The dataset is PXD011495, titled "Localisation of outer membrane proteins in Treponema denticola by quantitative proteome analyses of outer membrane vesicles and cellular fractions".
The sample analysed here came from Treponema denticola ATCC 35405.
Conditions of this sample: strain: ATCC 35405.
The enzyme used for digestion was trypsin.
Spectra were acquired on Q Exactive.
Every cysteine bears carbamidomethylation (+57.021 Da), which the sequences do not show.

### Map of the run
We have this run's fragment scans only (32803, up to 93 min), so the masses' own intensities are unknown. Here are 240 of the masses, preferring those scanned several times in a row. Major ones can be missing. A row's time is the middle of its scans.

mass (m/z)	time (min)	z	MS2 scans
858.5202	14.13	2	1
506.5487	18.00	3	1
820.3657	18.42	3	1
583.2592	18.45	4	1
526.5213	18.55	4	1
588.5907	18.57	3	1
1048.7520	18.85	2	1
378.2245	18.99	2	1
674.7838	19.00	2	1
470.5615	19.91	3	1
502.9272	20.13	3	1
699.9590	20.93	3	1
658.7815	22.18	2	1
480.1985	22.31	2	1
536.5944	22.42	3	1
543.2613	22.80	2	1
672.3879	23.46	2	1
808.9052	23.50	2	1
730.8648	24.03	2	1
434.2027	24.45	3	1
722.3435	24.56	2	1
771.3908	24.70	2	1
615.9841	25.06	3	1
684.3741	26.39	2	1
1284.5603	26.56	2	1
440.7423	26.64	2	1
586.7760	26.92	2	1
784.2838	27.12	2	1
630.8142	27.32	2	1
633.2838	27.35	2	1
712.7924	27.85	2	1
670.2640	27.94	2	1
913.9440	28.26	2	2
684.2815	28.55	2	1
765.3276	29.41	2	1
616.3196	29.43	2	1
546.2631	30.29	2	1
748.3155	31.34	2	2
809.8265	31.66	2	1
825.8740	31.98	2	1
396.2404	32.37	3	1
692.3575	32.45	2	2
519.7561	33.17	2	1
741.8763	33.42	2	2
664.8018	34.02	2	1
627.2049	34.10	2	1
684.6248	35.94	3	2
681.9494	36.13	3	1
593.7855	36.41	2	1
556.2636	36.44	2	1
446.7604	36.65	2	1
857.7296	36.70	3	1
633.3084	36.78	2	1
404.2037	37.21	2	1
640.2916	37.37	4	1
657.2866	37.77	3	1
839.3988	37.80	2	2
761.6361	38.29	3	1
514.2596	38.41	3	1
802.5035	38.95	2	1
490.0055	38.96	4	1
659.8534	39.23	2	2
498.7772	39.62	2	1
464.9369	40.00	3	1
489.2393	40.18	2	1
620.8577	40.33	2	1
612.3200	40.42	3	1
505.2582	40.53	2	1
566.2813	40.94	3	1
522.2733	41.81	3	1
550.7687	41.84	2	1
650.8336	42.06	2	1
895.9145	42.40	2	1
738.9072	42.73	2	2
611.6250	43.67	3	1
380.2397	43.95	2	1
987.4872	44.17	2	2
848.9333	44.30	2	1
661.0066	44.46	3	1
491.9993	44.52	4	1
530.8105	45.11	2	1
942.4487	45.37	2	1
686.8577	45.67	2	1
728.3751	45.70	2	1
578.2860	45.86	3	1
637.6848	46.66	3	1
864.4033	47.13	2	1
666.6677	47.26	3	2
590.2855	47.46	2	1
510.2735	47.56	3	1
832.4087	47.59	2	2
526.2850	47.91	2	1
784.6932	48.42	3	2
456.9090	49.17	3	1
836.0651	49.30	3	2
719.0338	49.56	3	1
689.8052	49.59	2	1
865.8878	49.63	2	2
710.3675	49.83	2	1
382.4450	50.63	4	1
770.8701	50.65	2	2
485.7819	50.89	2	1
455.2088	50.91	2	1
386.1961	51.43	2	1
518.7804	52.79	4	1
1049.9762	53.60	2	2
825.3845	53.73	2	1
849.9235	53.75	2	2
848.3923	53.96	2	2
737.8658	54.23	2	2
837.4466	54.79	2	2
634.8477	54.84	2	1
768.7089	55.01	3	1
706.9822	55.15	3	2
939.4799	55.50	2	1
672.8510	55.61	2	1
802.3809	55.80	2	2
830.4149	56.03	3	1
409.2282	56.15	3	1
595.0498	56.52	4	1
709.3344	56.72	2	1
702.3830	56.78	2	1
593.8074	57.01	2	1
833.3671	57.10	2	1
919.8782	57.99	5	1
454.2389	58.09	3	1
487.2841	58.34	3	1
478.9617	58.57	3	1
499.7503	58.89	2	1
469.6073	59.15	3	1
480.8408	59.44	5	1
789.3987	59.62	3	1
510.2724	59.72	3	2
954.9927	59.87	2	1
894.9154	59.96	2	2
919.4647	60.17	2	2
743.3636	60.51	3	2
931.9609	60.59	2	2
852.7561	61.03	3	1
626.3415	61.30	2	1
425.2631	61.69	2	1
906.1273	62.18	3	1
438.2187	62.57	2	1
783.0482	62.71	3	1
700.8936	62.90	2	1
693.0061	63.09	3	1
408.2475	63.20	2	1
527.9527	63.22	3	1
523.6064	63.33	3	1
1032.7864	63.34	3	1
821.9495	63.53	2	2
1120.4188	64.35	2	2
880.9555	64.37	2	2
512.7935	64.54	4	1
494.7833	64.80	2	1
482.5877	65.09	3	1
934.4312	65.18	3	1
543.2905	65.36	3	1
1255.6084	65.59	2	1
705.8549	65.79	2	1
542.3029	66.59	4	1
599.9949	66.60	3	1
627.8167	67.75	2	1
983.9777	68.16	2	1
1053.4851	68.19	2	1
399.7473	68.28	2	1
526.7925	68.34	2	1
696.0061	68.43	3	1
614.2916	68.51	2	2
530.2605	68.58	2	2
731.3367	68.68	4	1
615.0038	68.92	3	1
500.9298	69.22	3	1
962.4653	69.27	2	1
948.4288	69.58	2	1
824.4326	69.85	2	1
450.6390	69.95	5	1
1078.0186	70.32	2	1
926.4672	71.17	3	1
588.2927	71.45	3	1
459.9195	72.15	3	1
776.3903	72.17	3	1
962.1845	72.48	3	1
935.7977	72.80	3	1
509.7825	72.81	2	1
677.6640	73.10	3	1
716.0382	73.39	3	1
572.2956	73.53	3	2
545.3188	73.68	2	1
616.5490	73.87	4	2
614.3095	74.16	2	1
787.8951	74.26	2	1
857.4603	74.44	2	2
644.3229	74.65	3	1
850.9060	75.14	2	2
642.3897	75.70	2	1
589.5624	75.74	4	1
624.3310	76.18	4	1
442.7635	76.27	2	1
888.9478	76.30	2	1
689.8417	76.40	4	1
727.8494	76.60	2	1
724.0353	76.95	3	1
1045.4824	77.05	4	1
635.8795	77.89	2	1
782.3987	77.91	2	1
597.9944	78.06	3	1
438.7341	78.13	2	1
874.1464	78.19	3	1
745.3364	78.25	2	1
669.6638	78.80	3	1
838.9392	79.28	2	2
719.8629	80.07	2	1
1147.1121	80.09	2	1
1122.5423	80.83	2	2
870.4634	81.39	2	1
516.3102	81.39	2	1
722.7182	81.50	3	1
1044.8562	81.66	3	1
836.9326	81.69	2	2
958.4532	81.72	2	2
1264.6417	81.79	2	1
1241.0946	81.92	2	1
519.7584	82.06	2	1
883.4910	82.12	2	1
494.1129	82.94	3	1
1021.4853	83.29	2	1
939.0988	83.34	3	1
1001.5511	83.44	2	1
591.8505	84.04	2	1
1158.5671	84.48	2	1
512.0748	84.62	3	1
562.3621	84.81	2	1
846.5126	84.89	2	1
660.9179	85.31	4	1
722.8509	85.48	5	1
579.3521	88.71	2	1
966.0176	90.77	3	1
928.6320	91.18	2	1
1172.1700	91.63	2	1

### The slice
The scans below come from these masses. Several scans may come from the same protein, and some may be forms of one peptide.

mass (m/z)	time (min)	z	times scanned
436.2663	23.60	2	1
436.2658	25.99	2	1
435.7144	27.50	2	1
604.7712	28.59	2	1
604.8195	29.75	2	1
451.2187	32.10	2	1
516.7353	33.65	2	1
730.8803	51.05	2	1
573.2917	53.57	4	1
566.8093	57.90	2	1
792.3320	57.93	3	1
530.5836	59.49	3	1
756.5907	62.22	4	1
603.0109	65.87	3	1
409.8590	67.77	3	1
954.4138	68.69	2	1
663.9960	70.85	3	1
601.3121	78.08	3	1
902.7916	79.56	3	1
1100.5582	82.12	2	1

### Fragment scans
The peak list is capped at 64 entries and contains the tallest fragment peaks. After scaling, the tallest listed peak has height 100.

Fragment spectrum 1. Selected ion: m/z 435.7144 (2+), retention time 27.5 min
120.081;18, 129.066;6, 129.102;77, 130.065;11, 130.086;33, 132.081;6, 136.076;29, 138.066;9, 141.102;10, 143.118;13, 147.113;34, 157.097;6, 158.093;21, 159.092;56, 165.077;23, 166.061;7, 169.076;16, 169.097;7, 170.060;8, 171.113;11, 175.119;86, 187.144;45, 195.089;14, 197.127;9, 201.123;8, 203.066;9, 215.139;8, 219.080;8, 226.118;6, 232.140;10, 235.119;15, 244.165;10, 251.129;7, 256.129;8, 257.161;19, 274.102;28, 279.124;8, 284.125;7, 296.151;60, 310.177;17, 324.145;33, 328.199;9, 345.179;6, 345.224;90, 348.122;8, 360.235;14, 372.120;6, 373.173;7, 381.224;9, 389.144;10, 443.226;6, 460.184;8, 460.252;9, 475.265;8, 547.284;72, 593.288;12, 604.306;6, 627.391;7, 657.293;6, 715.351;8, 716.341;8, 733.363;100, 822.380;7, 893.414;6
Ion assignments:
  733.363 y6
  345.224 y3
  175.119 y1
  547.284 y5
  296.151 a2
  159.092 W immonium
  324.145 b2
  274.102 internal-SDA
  158.093 y1-NH3
  257.161 y2-NH3
  143.118 internal-AV-CO
  171.113 internal-AV
  389.144 internal-WSD
  203.066 internal-SD
  460.252 y4
  328.199 y3-NH3
  715.351 y6-H2O
  716.341 y6-NH3
  460.184 internal-WSDA
  373.173 internal-SDAV
  443.226 y4-NH3
Likeliest peptide: HWSDAVR - very high, 99%
From: General stress protein 14 (TDE_0354, Q73QT9)

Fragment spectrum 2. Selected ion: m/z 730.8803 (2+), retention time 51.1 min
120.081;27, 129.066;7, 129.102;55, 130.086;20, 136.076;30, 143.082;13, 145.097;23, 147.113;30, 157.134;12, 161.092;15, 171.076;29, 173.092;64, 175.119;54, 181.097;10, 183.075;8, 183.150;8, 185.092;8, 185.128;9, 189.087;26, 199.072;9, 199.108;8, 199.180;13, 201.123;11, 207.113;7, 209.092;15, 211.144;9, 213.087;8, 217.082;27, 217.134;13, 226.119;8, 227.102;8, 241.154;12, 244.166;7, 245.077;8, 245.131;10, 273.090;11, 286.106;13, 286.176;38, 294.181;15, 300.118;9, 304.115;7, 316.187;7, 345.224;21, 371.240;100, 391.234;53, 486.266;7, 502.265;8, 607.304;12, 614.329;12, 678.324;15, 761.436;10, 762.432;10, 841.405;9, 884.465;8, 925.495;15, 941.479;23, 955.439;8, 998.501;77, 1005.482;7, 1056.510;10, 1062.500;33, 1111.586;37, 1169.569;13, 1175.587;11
Ion assignments:
  998.501 y11-CH4SO
  173.092 b2
  175.119 y1
  286.176 b3
  1111.586 y12-CH4SO
  1062.500 y11
  145.097 a2
  941.479 y10-CH4SO
  345.224 y3
  678.324 y6
  1169.569 b13-H2O
  614.329 y6-CH4SO
  1175.587 y12
  1005.482 y10
Likeliest peptide: TAIIGGGNVAM[+15.9949]DAVR - very high, 99%
From: Pyridine nucleotide-disulphide oxidoreductase family protein (TDE_1594, Q73MB5)

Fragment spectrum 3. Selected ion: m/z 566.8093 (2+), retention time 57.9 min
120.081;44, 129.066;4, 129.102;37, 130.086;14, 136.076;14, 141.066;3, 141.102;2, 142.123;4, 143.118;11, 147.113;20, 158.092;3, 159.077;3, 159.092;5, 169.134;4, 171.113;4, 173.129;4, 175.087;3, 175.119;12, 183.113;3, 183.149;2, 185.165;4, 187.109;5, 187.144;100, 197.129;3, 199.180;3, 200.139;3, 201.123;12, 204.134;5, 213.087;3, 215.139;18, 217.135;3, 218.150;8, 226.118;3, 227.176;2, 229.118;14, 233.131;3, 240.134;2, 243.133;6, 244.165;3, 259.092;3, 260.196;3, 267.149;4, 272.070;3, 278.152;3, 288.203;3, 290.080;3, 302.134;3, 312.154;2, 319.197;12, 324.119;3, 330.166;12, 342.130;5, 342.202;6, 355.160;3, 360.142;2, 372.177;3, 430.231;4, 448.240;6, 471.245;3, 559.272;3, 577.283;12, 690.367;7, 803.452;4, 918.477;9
Ion assignments:
  187.144 a2
  129.102 y1-H2O
  147.113 y1
  215.139 b2
  130.086 y1-NH3
  229.118 internal-LD
  330.166 b3
  319.197 y3
  201.123 y2-NH3
  577.283 y5
  918.477 y8
  218.150 y2
  690.367 y6
  448.240 y4
  342.202 internal-LDL
  243.133 internal-IE
  342.130 internal-EET-H2O
  430.231 y4-H2O
  803.452 y7
  471.245 internal-DLIE
  197.129 b2-H2O
  372.177 internal-IEE
  559.272 y5-H2O
  199.180 internal-LI-CO
  259.092 internal-EE
  302.134 internal-ETA
  200.139 y2-H2O
  312.154 b3-H2O
  360.142 internal-EET
  227.176 internal-LI
Likeliest peptide: TLDLIEETAK - very high, 99%
From: Pyridine nucleotide-disulphide oxidoreductase family protein (TDE_1594, Q73MB5)

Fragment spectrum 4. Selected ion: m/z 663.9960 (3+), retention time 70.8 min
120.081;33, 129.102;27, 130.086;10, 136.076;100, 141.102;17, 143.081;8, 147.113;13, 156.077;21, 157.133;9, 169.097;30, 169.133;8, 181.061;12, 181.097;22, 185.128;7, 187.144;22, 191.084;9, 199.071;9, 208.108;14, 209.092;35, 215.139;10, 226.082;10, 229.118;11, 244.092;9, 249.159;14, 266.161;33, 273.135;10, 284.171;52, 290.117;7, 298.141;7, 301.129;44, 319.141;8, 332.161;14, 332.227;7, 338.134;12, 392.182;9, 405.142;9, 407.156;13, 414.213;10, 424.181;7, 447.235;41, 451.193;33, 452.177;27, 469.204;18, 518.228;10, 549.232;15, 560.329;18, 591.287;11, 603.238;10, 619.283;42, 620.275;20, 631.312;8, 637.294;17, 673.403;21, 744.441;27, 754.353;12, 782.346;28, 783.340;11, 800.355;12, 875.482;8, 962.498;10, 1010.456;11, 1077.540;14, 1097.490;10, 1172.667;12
Ion assignments:
  136.076 Y immonium
  284.171 y2
  301.129 internal-YH
  619.283 b6-H2O
  447.235 y3
  209.092 b2-NH3
  451.193 b4-H2O
  266.161 y2-H2O
  169.097 internal-PA
  782.346 b7-H2O
  452.177 b4-NH3
  744.441 y6
  129.102 y1-H2O
  673.403 y5
  469.204 b4
  637.294 b6
  141.102 internal-PA-CO
  549.232 b5-NH3
  332.161 internal-PAY
  1077.540 y9
  208.108 b2-H2O
  147.113 y1
  800.355 b7
  338.134 b3-NH3
  229.118 internal-LD
  1010.456 b9-H2O
  414.213 internal-IYH
  273.135 internal-YH-CO
  1097.490 b10-H2O
  130.086 y1-NH3
  226.082 internal-EN-H2O
  392.182 internal-YLD
  405.142 internal-DSMA
  157.133 internal-AL-CO
  244.092 internal-EN
  875.482 y7
  185.128 internal-AL
  290.117 internal-SMA
Likeliest peptide: QPENPAYLDSMALIYHK - very high, 99%
From: TPR domain protein (TDE_2297, Q73KC1)

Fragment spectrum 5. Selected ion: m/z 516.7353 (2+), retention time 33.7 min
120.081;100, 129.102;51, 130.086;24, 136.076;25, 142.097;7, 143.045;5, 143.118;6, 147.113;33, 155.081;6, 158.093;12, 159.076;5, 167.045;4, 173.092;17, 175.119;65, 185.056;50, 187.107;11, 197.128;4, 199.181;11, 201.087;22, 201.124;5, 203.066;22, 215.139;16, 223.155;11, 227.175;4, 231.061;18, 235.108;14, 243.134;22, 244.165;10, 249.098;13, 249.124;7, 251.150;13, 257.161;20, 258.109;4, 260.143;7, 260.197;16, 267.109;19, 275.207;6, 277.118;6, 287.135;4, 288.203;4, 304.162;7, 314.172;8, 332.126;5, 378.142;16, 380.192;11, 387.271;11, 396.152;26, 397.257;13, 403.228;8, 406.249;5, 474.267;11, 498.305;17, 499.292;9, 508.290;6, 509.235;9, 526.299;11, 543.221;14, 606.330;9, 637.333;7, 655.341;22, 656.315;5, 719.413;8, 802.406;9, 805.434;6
Ion assignments:
  120.081 F immonium
  129.102 y1-H2O
  147.113 y1
  396.152 internal-EEH
  130.086 y1-NH3
  203.066 a2
  655.341 y5
  231.061 b2
  260.197 y2
  378.142 internal-EEH-H2O
  543.221 internal-FEEH
  397.257 y3
  526.299 y4
  380.192 internal-EHI
  509.235 internal-EEHI
  802.406 y6
  637.333 y5-H2O
  508.290 y4-H2O
Likeliest peptide: DDFEEHIK - very high, 99%
From: Pyridine nucleotide-disulphide oxidoreductase family protein (TDE_1594, Q73MB5)
Another precursor seems to contribute: AEIIAEMKK (2+, m/z 516.79): b2 201.087, y2 275.207, b3 314.172, y3 406.249, y5 606.330, y6 719.413

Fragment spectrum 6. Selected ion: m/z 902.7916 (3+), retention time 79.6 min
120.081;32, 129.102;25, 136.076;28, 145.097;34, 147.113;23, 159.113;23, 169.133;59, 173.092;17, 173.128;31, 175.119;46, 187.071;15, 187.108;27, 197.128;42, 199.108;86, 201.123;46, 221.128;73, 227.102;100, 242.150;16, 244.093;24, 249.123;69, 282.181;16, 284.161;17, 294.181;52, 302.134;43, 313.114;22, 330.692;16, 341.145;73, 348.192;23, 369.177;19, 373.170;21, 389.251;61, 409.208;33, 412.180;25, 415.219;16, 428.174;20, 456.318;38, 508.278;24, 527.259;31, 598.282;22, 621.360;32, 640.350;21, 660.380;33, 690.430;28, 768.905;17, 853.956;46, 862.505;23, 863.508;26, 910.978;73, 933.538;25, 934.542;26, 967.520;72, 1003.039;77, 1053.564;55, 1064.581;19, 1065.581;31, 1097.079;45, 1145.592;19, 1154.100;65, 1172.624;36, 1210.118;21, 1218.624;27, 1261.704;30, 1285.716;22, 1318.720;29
Ion assignments:
  1003.039 y18²⁺
  341.145 internal-PEN
  910.978 y16²⁺
  967.520 y17²⁺
  1154.100 y21²⁺
  389.251 y3
  1053.564 y19²⁺
  853.956 y15²⁺
  175.119 y1
  1097.079 y20²⁺
  302.134 internal-AET
  145.097 a2
  660.380 y5
  136.076 Y immonium
  1218.624 y22²⁺
  412.180 internal-APEN
  348.192 internal-LAY
  1210.118 y22-NH3²⁺
  1145.592 y21-NH3²⁺
  173.092 b2
  768.905 y13²⁺
  415.219 internal-LAET
  242.150 a3
  330.692 y5²⁺
Likeliest peptide: TAPENSTALNGLAYILAETDRDLTR isolated at M+1 - high, 85%
From: TPR domain protein (TDE_2297, Q73KC1)

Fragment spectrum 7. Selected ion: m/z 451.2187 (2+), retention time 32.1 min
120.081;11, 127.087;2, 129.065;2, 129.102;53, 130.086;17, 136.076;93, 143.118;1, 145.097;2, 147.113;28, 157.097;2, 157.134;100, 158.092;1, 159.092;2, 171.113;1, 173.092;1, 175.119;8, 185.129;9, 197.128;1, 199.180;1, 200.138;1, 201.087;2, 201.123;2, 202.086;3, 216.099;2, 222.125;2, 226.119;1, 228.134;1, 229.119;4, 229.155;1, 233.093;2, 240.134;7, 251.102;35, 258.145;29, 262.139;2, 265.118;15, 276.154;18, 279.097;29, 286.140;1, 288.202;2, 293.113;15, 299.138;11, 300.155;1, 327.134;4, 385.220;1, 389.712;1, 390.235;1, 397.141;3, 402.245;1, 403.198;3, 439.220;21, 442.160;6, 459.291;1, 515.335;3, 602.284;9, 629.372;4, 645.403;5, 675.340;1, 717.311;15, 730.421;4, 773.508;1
Ion assignments:
  157.134 a2
  136.076 Y immonium
  129.102 y1-H2O
  251.102 internal-DY-CO
  279.097 internal-DY
  258.145 y2-H2O
  147.113 y1
  439.220 y3
  276.154 y2
  130.086 y1-NH3
  265.118 internal-YE-CO
  293.113 internal-YE
  717.311 y5
  299.138 internal-YY-CO
  602.284 y4
  185.129 b2
  442.160 internal-DYY
  229.119 internal-ID
  327.134 internal-YY
  201.123 internal-ID-CO
  300.155 b3
Likeliest peptide: AIDYYEK - very high, 99%
From: TPR domain protein (TDE_2297, Q73KC1)

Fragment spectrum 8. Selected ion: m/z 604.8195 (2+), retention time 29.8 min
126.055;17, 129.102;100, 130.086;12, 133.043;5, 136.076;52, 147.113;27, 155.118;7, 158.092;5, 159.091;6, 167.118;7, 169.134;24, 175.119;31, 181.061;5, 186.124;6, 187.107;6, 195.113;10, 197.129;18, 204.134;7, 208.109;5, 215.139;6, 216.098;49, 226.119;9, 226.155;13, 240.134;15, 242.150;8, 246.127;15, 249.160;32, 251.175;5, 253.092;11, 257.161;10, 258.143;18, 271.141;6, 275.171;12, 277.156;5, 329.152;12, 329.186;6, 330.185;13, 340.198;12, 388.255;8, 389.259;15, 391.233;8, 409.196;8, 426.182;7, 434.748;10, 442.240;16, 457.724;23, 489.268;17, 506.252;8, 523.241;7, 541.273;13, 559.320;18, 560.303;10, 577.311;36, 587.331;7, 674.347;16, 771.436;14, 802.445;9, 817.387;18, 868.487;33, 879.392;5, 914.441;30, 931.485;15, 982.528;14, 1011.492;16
Ion assignments:
  129.102 y1-H2O
  914.441 y9
  147.113 y1
  169.134 a2
  457.724 y9²⁺
  817.387 y8
  197.129 b2
  489.268 y5
  1011.492 y10
  130.086 y1-NH3
  560.303 y6
  409.196 y8²⁺
  506.252 y10²⁺
  391.233 b4
  426.182 internal-PPCA
  204.134 y2
  187.107 y2-NH3
  186.124 y2-H2O
  133.043 C(cam) immonium
Likeliest peptide: VPPPPCAPSTGK isolated at M+1 - high, 90%
From: Pyridine nucleotide-disulphide oxidoreductase family protein (TDE_1594, Q73MB5)

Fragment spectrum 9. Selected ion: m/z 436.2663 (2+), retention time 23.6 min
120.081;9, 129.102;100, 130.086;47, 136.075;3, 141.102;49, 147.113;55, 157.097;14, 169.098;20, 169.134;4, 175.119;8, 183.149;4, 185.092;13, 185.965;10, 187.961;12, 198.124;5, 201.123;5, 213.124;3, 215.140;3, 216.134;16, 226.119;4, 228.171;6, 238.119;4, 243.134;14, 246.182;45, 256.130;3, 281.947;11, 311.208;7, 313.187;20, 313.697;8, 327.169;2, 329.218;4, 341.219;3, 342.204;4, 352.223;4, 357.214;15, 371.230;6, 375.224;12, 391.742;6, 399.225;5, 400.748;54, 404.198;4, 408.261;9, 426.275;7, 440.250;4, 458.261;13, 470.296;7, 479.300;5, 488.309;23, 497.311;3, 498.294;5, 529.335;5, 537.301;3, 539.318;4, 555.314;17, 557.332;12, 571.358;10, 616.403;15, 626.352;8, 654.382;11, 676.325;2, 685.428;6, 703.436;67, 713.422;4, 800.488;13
Ion assignments:
  129.102 y1-H2O
  703.436 y6
  147.113 y1
  400.748 y7²⁺
  141.102 a2
  130.086 y1-NH3
  246.182 y2
  488.309 y4
  169.098 b2
  313.187 internal-PSK
  555.314 internal-PSKLE
  216.134 internal-SK
  616.403 y5
  357.214 y3-H2O
  243.134 internal-LE
  157.097 internal-PS-CO
  800.488 y7
  185.092 internal-PS
  458.261 internal-SKLE
  375.224 y3
  654.382 internal-PSKLEV
  626.352 b6
  426.275 internal-PSKL
  311.208 internal-SKL-H2O
  470.296 y4-H2O
  685.428 y6-H2O
  228.171 y2-H2O
  391.742 y7-H2O²⁺
  371.230 internal-KLE
  479.300 b5-H2O
  198.124 internal-SK-H2O
  238.119 b3-H2O
  342.204 internal-LEV
  352.223 y6²⁺
  329.218 internal-SKL
  497.311 b5
  256.130 b3
  215.140 internal-LE-CO
Likeliest peptide: APSKLEVK - very high, 99%
From: Pyridine nucleotide-disulphide oxidoreductase family protein (TDE_1594, Q73MB5)

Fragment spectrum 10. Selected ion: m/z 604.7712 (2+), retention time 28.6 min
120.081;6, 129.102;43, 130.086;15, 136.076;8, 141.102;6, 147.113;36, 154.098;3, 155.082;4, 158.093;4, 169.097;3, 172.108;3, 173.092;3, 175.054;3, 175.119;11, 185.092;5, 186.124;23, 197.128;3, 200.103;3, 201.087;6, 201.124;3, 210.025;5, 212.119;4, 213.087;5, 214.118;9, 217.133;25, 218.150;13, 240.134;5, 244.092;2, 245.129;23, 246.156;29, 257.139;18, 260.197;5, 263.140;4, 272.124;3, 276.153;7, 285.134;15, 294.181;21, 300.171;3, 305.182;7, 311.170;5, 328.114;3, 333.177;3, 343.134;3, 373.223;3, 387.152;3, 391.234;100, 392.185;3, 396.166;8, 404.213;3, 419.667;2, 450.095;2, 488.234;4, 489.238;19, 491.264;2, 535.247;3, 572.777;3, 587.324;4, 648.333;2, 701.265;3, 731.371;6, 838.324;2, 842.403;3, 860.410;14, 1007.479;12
Ion assignments:
  246.156 y2
  257.139 a2
  285.134 b2
  860.410 y8-CH4SO
  1007.479 y9-CH4SO
  175.119 y1
  396.166 b3-H2O
  731.371 y7-CH4SO
  120.081 F immonium
  158.093 y1-NH3
  535.247 y5
  572.777 precursor-CH4SO²⁺
  648.333 y6
Likeliest peptide: HFEM[+15.9949]ISSDAR - very high, 99%
From: TPR domain protein (TDE_2297, Q73KC1)

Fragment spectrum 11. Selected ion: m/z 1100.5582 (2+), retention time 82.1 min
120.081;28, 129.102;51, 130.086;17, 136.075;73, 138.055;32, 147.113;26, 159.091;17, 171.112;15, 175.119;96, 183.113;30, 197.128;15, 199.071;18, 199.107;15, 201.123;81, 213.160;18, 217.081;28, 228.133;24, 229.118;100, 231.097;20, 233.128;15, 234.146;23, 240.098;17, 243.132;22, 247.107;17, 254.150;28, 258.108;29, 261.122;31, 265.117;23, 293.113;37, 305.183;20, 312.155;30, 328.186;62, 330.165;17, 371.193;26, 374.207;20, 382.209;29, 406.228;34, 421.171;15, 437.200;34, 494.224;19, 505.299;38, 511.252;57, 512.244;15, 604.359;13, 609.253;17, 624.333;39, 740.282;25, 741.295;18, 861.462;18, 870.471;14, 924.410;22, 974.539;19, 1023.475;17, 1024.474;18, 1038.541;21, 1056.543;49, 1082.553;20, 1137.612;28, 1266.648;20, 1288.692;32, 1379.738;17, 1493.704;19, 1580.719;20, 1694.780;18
Ion assignments:
  201.123 b2
  136.075 Y immonium
  129.102 y1-H2O
  505.299 y5
  406.228 y4
  183.113 b2-H2O
  312.155 b3-H2O
  1137.612 y10
  371.193 internal-LEQ
  147.113 y1
  234.146 y2
  305.183 y3
  1266.648 y11
  974.539 y9
  861.462 y8
  130.086 y1-NH3
  1379.738 y12
  330.165 b3
  421.171 internal-YEQ
  604.359 y6
Likeliest peptide: LSEYEQALEYLEQVVTASK - very high, 99%
From: TPR domain protein (TDE_2297, Q73KC1)

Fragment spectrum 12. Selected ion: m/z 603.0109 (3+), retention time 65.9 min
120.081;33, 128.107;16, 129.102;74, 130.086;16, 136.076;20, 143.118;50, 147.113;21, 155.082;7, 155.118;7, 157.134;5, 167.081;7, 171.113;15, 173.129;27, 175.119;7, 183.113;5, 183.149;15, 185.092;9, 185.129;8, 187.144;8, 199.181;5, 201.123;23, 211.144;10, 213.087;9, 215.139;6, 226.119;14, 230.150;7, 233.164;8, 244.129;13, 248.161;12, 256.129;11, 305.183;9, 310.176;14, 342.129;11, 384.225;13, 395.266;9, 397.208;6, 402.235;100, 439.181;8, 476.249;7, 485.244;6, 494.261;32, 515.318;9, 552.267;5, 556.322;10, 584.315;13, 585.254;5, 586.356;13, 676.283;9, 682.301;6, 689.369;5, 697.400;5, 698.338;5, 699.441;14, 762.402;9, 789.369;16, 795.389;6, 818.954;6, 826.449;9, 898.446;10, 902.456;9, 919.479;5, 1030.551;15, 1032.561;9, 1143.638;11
Ion assignments:
  402.235 y4
  129.102 y1-H2O
  173.129 a2
  201.123 b2
  147.113 y1
  130.086 y1-NH3
  699.441 y7
  586.356 y6
  384.225 y4-H2O
  248.161 y2
  256.129 internal-PGT
  342.129 internal-PDE
  898.446 b8
  305.183 y3
  395.266 internal-PIIA
  515.318 y5
  439.181 internal-PDEP
  230.150 y2-H2O
  183.113 b2-H2O
  552.267 internal-PDEPI
Likeliest peptide: VTIDKPDEPIIAIPGTK - very high, 99%
From: Conserved domain protein (TDE_2495, Q73JU0)

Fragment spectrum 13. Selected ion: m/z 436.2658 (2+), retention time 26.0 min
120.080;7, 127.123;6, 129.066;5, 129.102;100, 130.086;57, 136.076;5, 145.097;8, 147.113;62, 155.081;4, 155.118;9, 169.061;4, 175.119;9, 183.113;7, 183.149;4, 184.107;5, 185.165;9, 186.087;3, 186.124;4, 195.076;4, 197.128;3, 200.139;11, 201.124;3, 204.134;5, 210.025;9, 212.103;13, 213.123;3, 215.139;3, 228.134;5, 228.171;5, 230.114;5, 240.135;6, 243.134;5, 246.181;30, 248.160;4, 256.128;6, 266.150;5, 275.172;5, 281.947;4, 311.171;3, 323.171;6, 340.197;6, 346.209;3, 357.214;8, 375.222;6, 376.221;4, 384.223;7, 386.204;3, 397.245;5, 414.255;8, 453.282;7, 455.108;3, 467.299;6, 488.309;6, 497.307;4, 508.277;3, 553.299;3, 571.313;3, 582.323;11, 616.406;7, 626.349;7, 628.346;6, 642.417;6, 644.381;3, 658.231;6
The same precursor as scan 9, but 2 min later. Shared peaks include scan 9's b3, b5, b6, y1, y2, y3, y4 and y5.
Ion assignments:
  129.102 y1-H2O
  147.113 y1
  130.086 y1-NH3
  246.181 y2
  357.214 y3-H2O
  626.349 b6
  616.406 y5
  384.223 b4
  488.309 y4
  375.222 y3
  256.128 b3
  228.171 y2-H2O
  228.134 a3
  497.307 b5
Likeliest peptide: APSKLEVK - very high, 99%
From: Pyridine nucleotide-disulphide oxidoreductase family protein (TDE_1594, Q73MB5)

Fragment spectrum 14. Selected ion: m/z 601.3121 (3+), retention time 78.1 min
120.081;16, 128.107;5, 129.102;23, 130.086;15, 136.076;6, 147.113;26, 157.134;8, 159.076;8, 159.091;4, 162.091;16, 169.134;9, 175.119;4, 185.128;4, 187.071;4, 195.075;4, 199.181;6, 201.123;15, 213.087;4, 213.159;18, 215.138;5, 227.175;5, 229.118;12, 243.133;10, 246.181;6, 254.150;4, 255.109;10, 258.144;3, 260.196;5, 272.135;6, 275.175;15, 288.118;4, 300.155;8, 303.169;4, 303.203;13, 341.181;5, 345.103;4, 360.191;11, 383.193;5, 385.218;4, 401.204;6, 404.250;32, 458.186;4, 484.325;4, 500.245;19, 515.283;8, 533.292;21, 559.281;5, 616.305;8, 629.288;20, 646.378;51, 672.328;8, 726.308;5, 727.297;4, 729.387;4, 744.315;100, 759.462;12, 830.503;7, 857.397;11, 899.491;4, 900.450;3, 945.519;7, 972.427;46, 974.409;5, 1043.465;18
Ion assignments:
  744.315 b6
  646.378 y6
  972.427 b8
  404.250 y4
  147.113 y1
  129.102 y1-H2O
  533.292 y5
  629.288 b5
  500.245 b4
  1043.465 b9
  201.123 internal-LD-CO
  130.086 y1-NH3
  303.203 y3
  759.462 y7
  229.118 internal-LD
  857.397 b7
  255.109 b2-NH3
  243.133 internal-LE
  159.076 internal-TG
  515.283 y5-H2O
  300.155 internal-IDA
  157.134 internal-AI-CO
  945.519 y9
  830.503 y8
  272.135 b2
  401.204 internal-LETG
  199.181 internal-IL-CO
  246.181 y2
  215.138 internal-LE-CO
  227.175 internal-IL
  726.308 b6-H2O
  385.218 b3
  288.118 internal-ETG
  185.128 internal-AI
  187.071 internal-DA
  258.144 y5-H2O²⁺
Likeliest peptide: DRLDEDIDAILETGVK - very high, 99%
From: Pyridine nucleotide-disulphide oxidoreductase family protein (TDE_1594, Q73MB5)

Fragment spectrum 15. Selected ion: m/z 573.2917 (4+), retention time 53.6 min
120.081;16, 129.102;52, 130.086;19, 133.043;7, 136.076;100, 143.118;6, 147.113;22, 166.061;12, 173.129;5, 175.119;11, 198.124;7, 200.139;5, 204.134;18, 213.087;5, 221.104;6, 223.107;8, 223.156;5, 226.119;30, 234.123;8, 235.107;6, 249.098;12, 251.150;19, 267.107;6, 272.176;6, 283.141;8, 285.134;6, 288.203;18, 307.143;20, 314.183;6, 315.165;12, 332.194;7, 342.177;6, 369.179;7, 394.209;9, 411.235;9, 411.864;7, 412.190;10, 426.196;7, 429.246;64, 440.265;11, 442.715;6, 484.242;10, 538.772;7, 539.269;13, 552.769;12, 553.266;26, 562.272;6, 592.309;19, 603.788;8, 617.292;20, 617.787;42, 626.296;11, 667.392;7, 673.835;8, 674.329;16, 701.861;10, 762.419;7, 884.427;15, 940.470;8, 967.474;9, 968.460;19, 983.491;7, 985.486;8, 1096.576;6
Ion assignments:
  136.076 Y immonium
  429.246 y4
  129.102 y1-H2O
  617.787 b10-NH3²⁺
  226.119 internal-PQ
  553.266 b9-NH3²⁺
  147.113 y1
  617.292 b10-H2O²⁺
  968.460 b8-NH3
  130.086 y1-NH3
  592.309 y5
  204.134 y2
  120.081 F immonium
  674.329 b11-NH3²⁺
  552.769 b9-H2O²⁺
  315.165 y3-NH3
  249.098 b2-NH3
  626.296 b10²⁺
  484.242 b8-H2O²⁺
  967.474 b8-H2O
  411.235 y4-H2O
  673.835 b11-H2O²⁺
  985.486 b8
  283.141 internal-PQG
  332.194 y3
  762.419 y7
  198.124 internal-PQ-CO
  314.183 y3-H2O
  235.107 internal-YA
  267.107 internal-HE
Likeliest peptide: QHTDRFTVHELYAVYPQGK isolated at M+1 - high, 90%
From: General stress protein 14 (TDE_0354, Q73QT9)

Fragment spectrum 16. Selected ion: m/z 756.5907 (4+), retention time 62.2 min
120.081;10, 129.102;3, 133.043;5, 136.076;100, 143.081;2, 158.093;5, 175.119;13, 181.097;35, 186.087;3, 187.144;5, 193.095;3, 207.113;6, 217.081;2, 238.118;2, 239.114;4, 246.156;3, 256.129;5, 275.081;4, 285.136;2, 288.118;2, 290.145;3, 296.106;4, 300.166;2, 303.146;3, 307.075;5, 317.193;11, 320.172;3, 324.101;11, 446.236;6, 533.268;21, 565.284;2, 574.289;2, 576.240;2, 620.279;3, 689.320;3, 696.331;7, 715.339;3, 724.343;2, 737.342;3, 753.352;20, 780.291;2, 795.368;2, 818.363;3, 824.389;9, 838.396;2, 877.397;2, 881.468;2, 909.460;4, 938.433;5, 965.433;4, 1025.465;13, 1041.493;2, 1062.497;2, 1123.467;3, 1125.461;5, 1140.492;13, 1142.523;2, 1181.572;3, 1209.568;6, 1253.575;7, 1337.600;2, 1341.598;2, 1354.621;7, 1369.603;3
Ion assignments:
  136.076 Y immonium
  533.268 y5
  753.352 y7
  1025.465 y10
  1140.492 y11
  175.119 y1
  324.101 b2
  317.193 y3
  120.081 F immonium
  824.389 y8
  696.331 y6
  1253.575 y12
  1354.621 y13
  446.236 y4
  158.093 y1-NH3
  938.433 y9
  133.043 C(cam) immonium
  296.106 a2
  275.081 internal-CN
  239.114 internal-HT
  186.087 internal-NA
  320.172 internal-YR
  737.342 y14-H2O²⁺
  1123.467 y11-NH3
  246.156 y2
  285.136 internal-FH
  288.118 internal-SEA
  217.081 internal-SE
  300.166 y3-NH3
  143.081 internal-AA
  1337.600 y13-NH3
Likeliest peptide: YCNADYRPPFTFHTIDSNAGYSEAAR - very high, 99%
From: General stress protein 14 (TDE_0354, Q73QT9)

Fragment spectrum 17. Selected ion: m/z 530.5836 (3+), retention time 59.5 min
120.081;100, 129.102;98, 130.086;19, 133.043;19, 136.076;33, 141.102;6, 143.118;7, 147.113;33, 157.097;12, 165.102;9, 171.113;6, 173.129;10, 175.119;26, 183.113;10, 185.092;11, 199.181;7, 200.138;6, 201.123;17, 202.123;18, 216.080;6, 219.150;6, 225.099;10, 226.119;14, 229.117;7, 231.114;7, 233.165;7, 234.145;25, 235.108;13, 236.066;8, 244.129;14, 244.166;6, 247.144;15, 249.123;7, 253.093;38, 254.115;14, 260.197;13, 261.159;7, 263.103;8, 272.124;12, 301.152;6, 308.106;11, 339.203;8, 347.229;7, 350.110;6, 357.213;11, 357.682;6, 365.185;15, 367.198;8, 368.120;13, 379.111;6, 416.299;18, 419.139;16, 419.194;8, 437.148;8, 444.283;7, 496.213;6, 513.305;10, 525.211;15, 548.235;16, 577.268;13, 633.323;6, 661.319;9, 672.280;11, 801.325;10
Ion assignments:
  120.081 F immonium
  129.102 y1-H2O
  147.113 y1
  234.145 y2
  130.086 y1-NH3
  133.043 C(cam) immonium
  419.139 internal-EFC-H2O
  365.185 y3
  525.211 y4
  244.129 b4-NH3²⁺
  672.280 y5
  357.213 b3
  801.325 y6
  339.203 b3-H2O
  437.148 internal-EFC
  379.111 internal-CMS
  633.323 b5
Likeliest peptide: IKDFEGVEFCMSK - very high, 99%
From: Pyridine nucleotide-disulphide oxidoreductase family protein (TDE_1594, Q73MB5)

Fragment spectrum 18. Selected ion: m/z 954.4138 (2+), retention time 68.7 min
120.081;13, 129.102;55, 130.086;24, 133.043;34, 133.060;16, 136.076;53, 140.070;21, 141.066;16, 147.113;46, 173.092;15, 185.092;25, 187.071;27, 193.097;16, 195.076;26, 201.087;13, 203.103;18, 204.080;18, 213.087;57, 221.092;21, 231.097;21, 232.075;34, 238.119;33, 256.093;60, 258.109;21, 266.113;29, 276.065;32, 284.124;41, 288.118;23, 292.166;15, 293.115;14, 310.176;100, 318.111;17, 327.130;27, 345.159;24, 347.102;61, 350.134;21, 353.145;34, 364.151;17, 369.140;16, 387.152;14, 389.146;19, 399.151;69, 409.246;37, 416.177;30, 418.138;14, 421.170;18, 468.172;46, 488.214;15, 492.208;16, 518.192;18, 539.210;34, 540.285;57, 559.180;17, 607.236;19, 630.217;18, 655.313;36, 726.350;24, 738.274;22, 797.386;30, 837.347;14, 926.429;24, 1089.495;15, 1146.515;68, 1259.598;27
Ion assignments:
  310.176 y2
  399.151 b4-H2O
  1146.515 y10
  347.102 internal-ADC
  213.087 b2-H2O
  540.285 y4
  129.102 y1-H2O
  136.076 Y immonium
  147.113 y1
  284.124 b3-H2O
  409.246 y3
  655.313 y5
  133.043 C(cam) immonium
  232.075 internal-CA
  276.065 internal-DC
  797.386 y7
  1259.598 y11
  187.071 internal-AD
  926.429 y8
  726.350 y6
  130.086 y1-NH3
  345.159 internal-CAL
  288.118 internal-TAD
  258.109 internal-AAD
  221.092 internal-GY
  231.097 b2
  350.134 internal-GYE
  389.146 internal-AADM
  204.080 internal-CA-CO
  203.103 a2
  630.217 b6-H2O
  421.170 internal-GYEA
  559.180 b5-H2O
  364.151 internal-YEA
  318.111 internal-ADM
  193.097 internal-GY-CO
  173.092 internal-TA
  1089.495 y9
  292.166 y2-H2O
  387.152 internal-EAAD
  418.138 internal-ADCA
  293.115 internal-YE
  201.087 internal-EA
Likeliest peptide: ETADCALGYEAADMVYK isolated at M+1 - very high, 99%
From: Pyridine nucleotide-disulphide oxidoreductase family protein (TDE_1594, Q73MB5)

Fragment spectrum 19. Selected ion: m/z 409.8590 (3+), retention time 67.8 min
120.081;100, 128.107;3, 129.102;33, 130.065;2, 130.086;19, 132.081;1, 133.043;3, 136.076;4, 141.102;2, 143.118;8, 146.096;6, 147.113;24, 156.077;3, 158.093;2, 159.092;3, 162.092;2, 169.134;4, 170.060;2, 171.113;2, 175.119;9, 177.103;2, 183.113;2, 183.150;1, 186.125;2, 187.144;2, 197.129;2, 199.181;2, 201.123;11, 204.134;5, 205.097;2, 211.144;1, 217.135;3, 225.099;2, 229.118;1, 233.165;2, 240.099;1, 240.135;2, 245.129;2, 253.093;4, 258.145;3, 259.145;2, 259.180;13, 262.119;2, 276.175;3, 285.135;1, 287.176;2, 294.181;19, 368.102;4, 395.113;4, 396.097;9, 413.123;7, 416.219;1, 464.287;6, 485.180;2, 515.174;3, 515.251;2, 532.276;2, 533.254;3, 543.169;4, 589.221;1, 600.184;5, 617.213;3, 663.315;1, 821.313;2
Ion assignments:
  120.081 F immonium
  129.102 y1-H2O
  147.113 y1
  130.086 y1-NH3
  294.181 y2
  143.118 internal-GI-CO
  413.123 b3
  464.287 y4
  204.134 y3²⁺
  395.113 b3-H2O
  253.093 internal-DH
  133.043 a1
  617.213 b5
  171.113 internal-GI
  177.103 internal-FG-CO
  205.097 internal-FG
  225.099 internal-DH-CO
  262.119 internal-GFG
  589.221 a5
  285.135 internal-HF
Likeliest peptide: CDHFGFGIFK - very high, 99%
From: Pyridine nucleotide-disulphide oxidoreductase family protein (TDE_1594, Q73MB5)

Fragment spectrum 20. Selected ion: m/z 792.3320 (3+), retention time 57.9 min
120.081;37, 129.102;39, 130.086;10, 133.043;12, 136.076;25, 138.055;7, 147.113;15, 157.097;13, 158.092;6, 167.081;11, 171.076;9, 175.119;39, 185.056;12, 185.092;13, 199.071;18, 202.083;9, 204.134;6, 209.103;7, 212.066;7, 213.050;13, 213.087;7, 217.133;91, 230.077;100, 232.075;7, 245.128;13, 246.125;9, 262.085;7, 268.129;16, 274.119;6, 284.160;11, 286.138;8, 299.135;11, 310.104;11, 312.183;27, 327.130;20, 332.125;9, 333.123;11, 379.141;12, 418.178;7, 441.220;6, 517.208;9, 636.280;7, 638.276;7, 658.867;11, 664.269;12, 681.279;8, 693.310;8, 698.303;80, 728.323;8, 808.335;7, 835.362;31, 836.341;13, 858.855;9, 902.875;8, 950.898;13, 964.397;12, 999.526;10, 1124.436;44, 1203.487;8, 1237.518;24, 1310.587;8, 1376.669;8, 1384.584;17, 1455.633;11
Ion assignments:
  230.077 b2
  217.133 internal-PF-CO
  698.303 y5
  1124.436 y8
  175.119 y1
  120.081 F immonium
  835.362 y6
  1237.518 y9
  327.130 b3
  1384.584 y10
  268.129 internal-PST-H2O
  185.092 internal-PS
  245.128 internal-PF
  157.097 internal-PS-CO
  950.898 y15²⁺
  213.050 b2-NH3
  133.043 C(cam) immonium
  964.397 y7
  379.141 internal-CAF
  1455.633 y11
  333.123 internal-TCA
  167.081 internal-PS-H2O
  310.104 b3-NH3
  299.135 a3
  246.125 internal-IC-CO
  517.208 internal-PSTCA
  202.083 a2
  858.855 y13²⁺
  728.323 y11²⁺
  286.138 internal-PST
  681.279 y5-NH3
  262.085 internal-TC
  212.066 b2-H2O
  232.075 internal-CA
  808.335 y12²⁺
  441.220 y3
  158.092 y1-NH3
  274.119 internal-IC
Likeliest peptide: DNPFPSTCAFICEHPCEHR isolated at M+1 - very high, 99%
From: Pyridine nucleotide-disulphide oxidoreductase family protein (TDE_1594, Q73MB5)

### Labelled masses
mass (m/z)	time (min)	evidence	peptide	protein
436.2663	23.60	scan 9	APSKLEVK	Pyridine nucleotide-disulphide oxidoreductase family protein (Q73MB5)
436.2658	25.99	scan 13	APSKLEVK	Pyridine nucleotide-disulphide oxidoreductase family protein (Q73MB5)
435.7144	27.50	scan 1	HWSDAVR	General stress protein 14 (Q73QT9)
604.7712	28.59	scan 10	HFEM[+15.9949]ISSDAR	TPR domain protein (Q73KC1)
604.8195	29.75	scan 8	VPPPPCAPSTGK isolated at M+1	Pyridine nucleotide-disulphide oxidoreductase family protein (Q73MB5)
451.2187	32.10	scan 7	AIDYYEK	TPR domain protein (Q73KC1)
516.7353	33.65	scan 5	DDFEEHIK	Pyridine nucleotide-disulphide oxidoreductase family protein (Q73MB5)
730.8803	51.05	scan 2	TAIIGGGNVAM[+15.9949]DAVR	Pyridine nucleotide-disulphide oxidoreductase family protein (Q73MB5)
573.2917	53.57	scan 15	QHTDRFTVHELYAVYPQGK isolated at M+1	General stress protein 14 (Q73QT9)
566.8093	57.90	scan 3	TLDLIEETAK	Pyridine nucleotide-disulphide oxidoreductase family protein (Q73MB5)
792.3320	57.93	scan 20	DNPFPSTCAFICEHPCEHR isolated at M+1	Pyridine nucleotide-disulphide oxidoreductase family protein (Q73MB5)
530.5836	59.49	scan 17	IKDFEGVEFCMSK	Pyridine nucleotide-disulphide oxidoreductase family protein (Q73MB5)
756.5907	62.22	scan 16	YCNADYRPPFTFHTIDSNAGYSEAAR	General stress protein 14 (Q73QT9)
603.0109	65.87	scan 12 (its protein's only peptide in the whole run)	VTIDKPDEPIIAIPGTK	Conserved domain protein (Q73JU0) (rests on one peptide)
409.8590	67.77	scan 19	CDHFGFGIFK	Pyridine nucleotide-disulphide oxidoreductase family protein (Q73MB5)
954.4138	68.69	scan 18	ETADCALGYEAADMVYK isolated at M+1	Pyridine nucleotide-disulphide oxidoreductase family protein (Q73MB5)
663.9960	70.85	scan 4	QPENPAYLDSMALIYHK	TPR domain protein (Q73KC1)
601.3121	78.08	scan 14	DRLDEDIDAILETGVK	Pyridine nucleotide-disulphide oxidoreductase family protein (Q73MB5)
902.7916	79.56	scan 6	TAPENSTALNGLAYILAETDRDLTR isolated at M+1	TPR domain protein (Q73KC1)
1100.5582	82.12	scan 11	LSEYEQALEYLEQVVTASK	TPR domain protein (Q73KC1)

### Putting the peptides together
- Scans 1, 15 and 16: 3 peptides of General stress protein 14 (TDE_0354, Q73QT9). These scans cover residues 21-46 and 139-164 of its 184 residues.
- Scans 2, 3, 5, 8, 9, 13, 14, 17, 18, 19 and 20: 10 peptides of Pyridine nucleotide-disulphide oxidoreductase family protein (TDE_1594, Q73MB5). These scans cover residues 81-90, 94-110, 117-124, 170-188, 214-225, 275-290, 358-372, 415-422, 568-580 and 593-602 of its 609 residues.
- Scans 4, 6, 7, 10 and 11: 5 peptides of TPR domain protein (TDE_2297, Q73KC1). These scans cover residues 49-67, 126-132, 136-160, 172-188 and 215-224 of its 226 residues.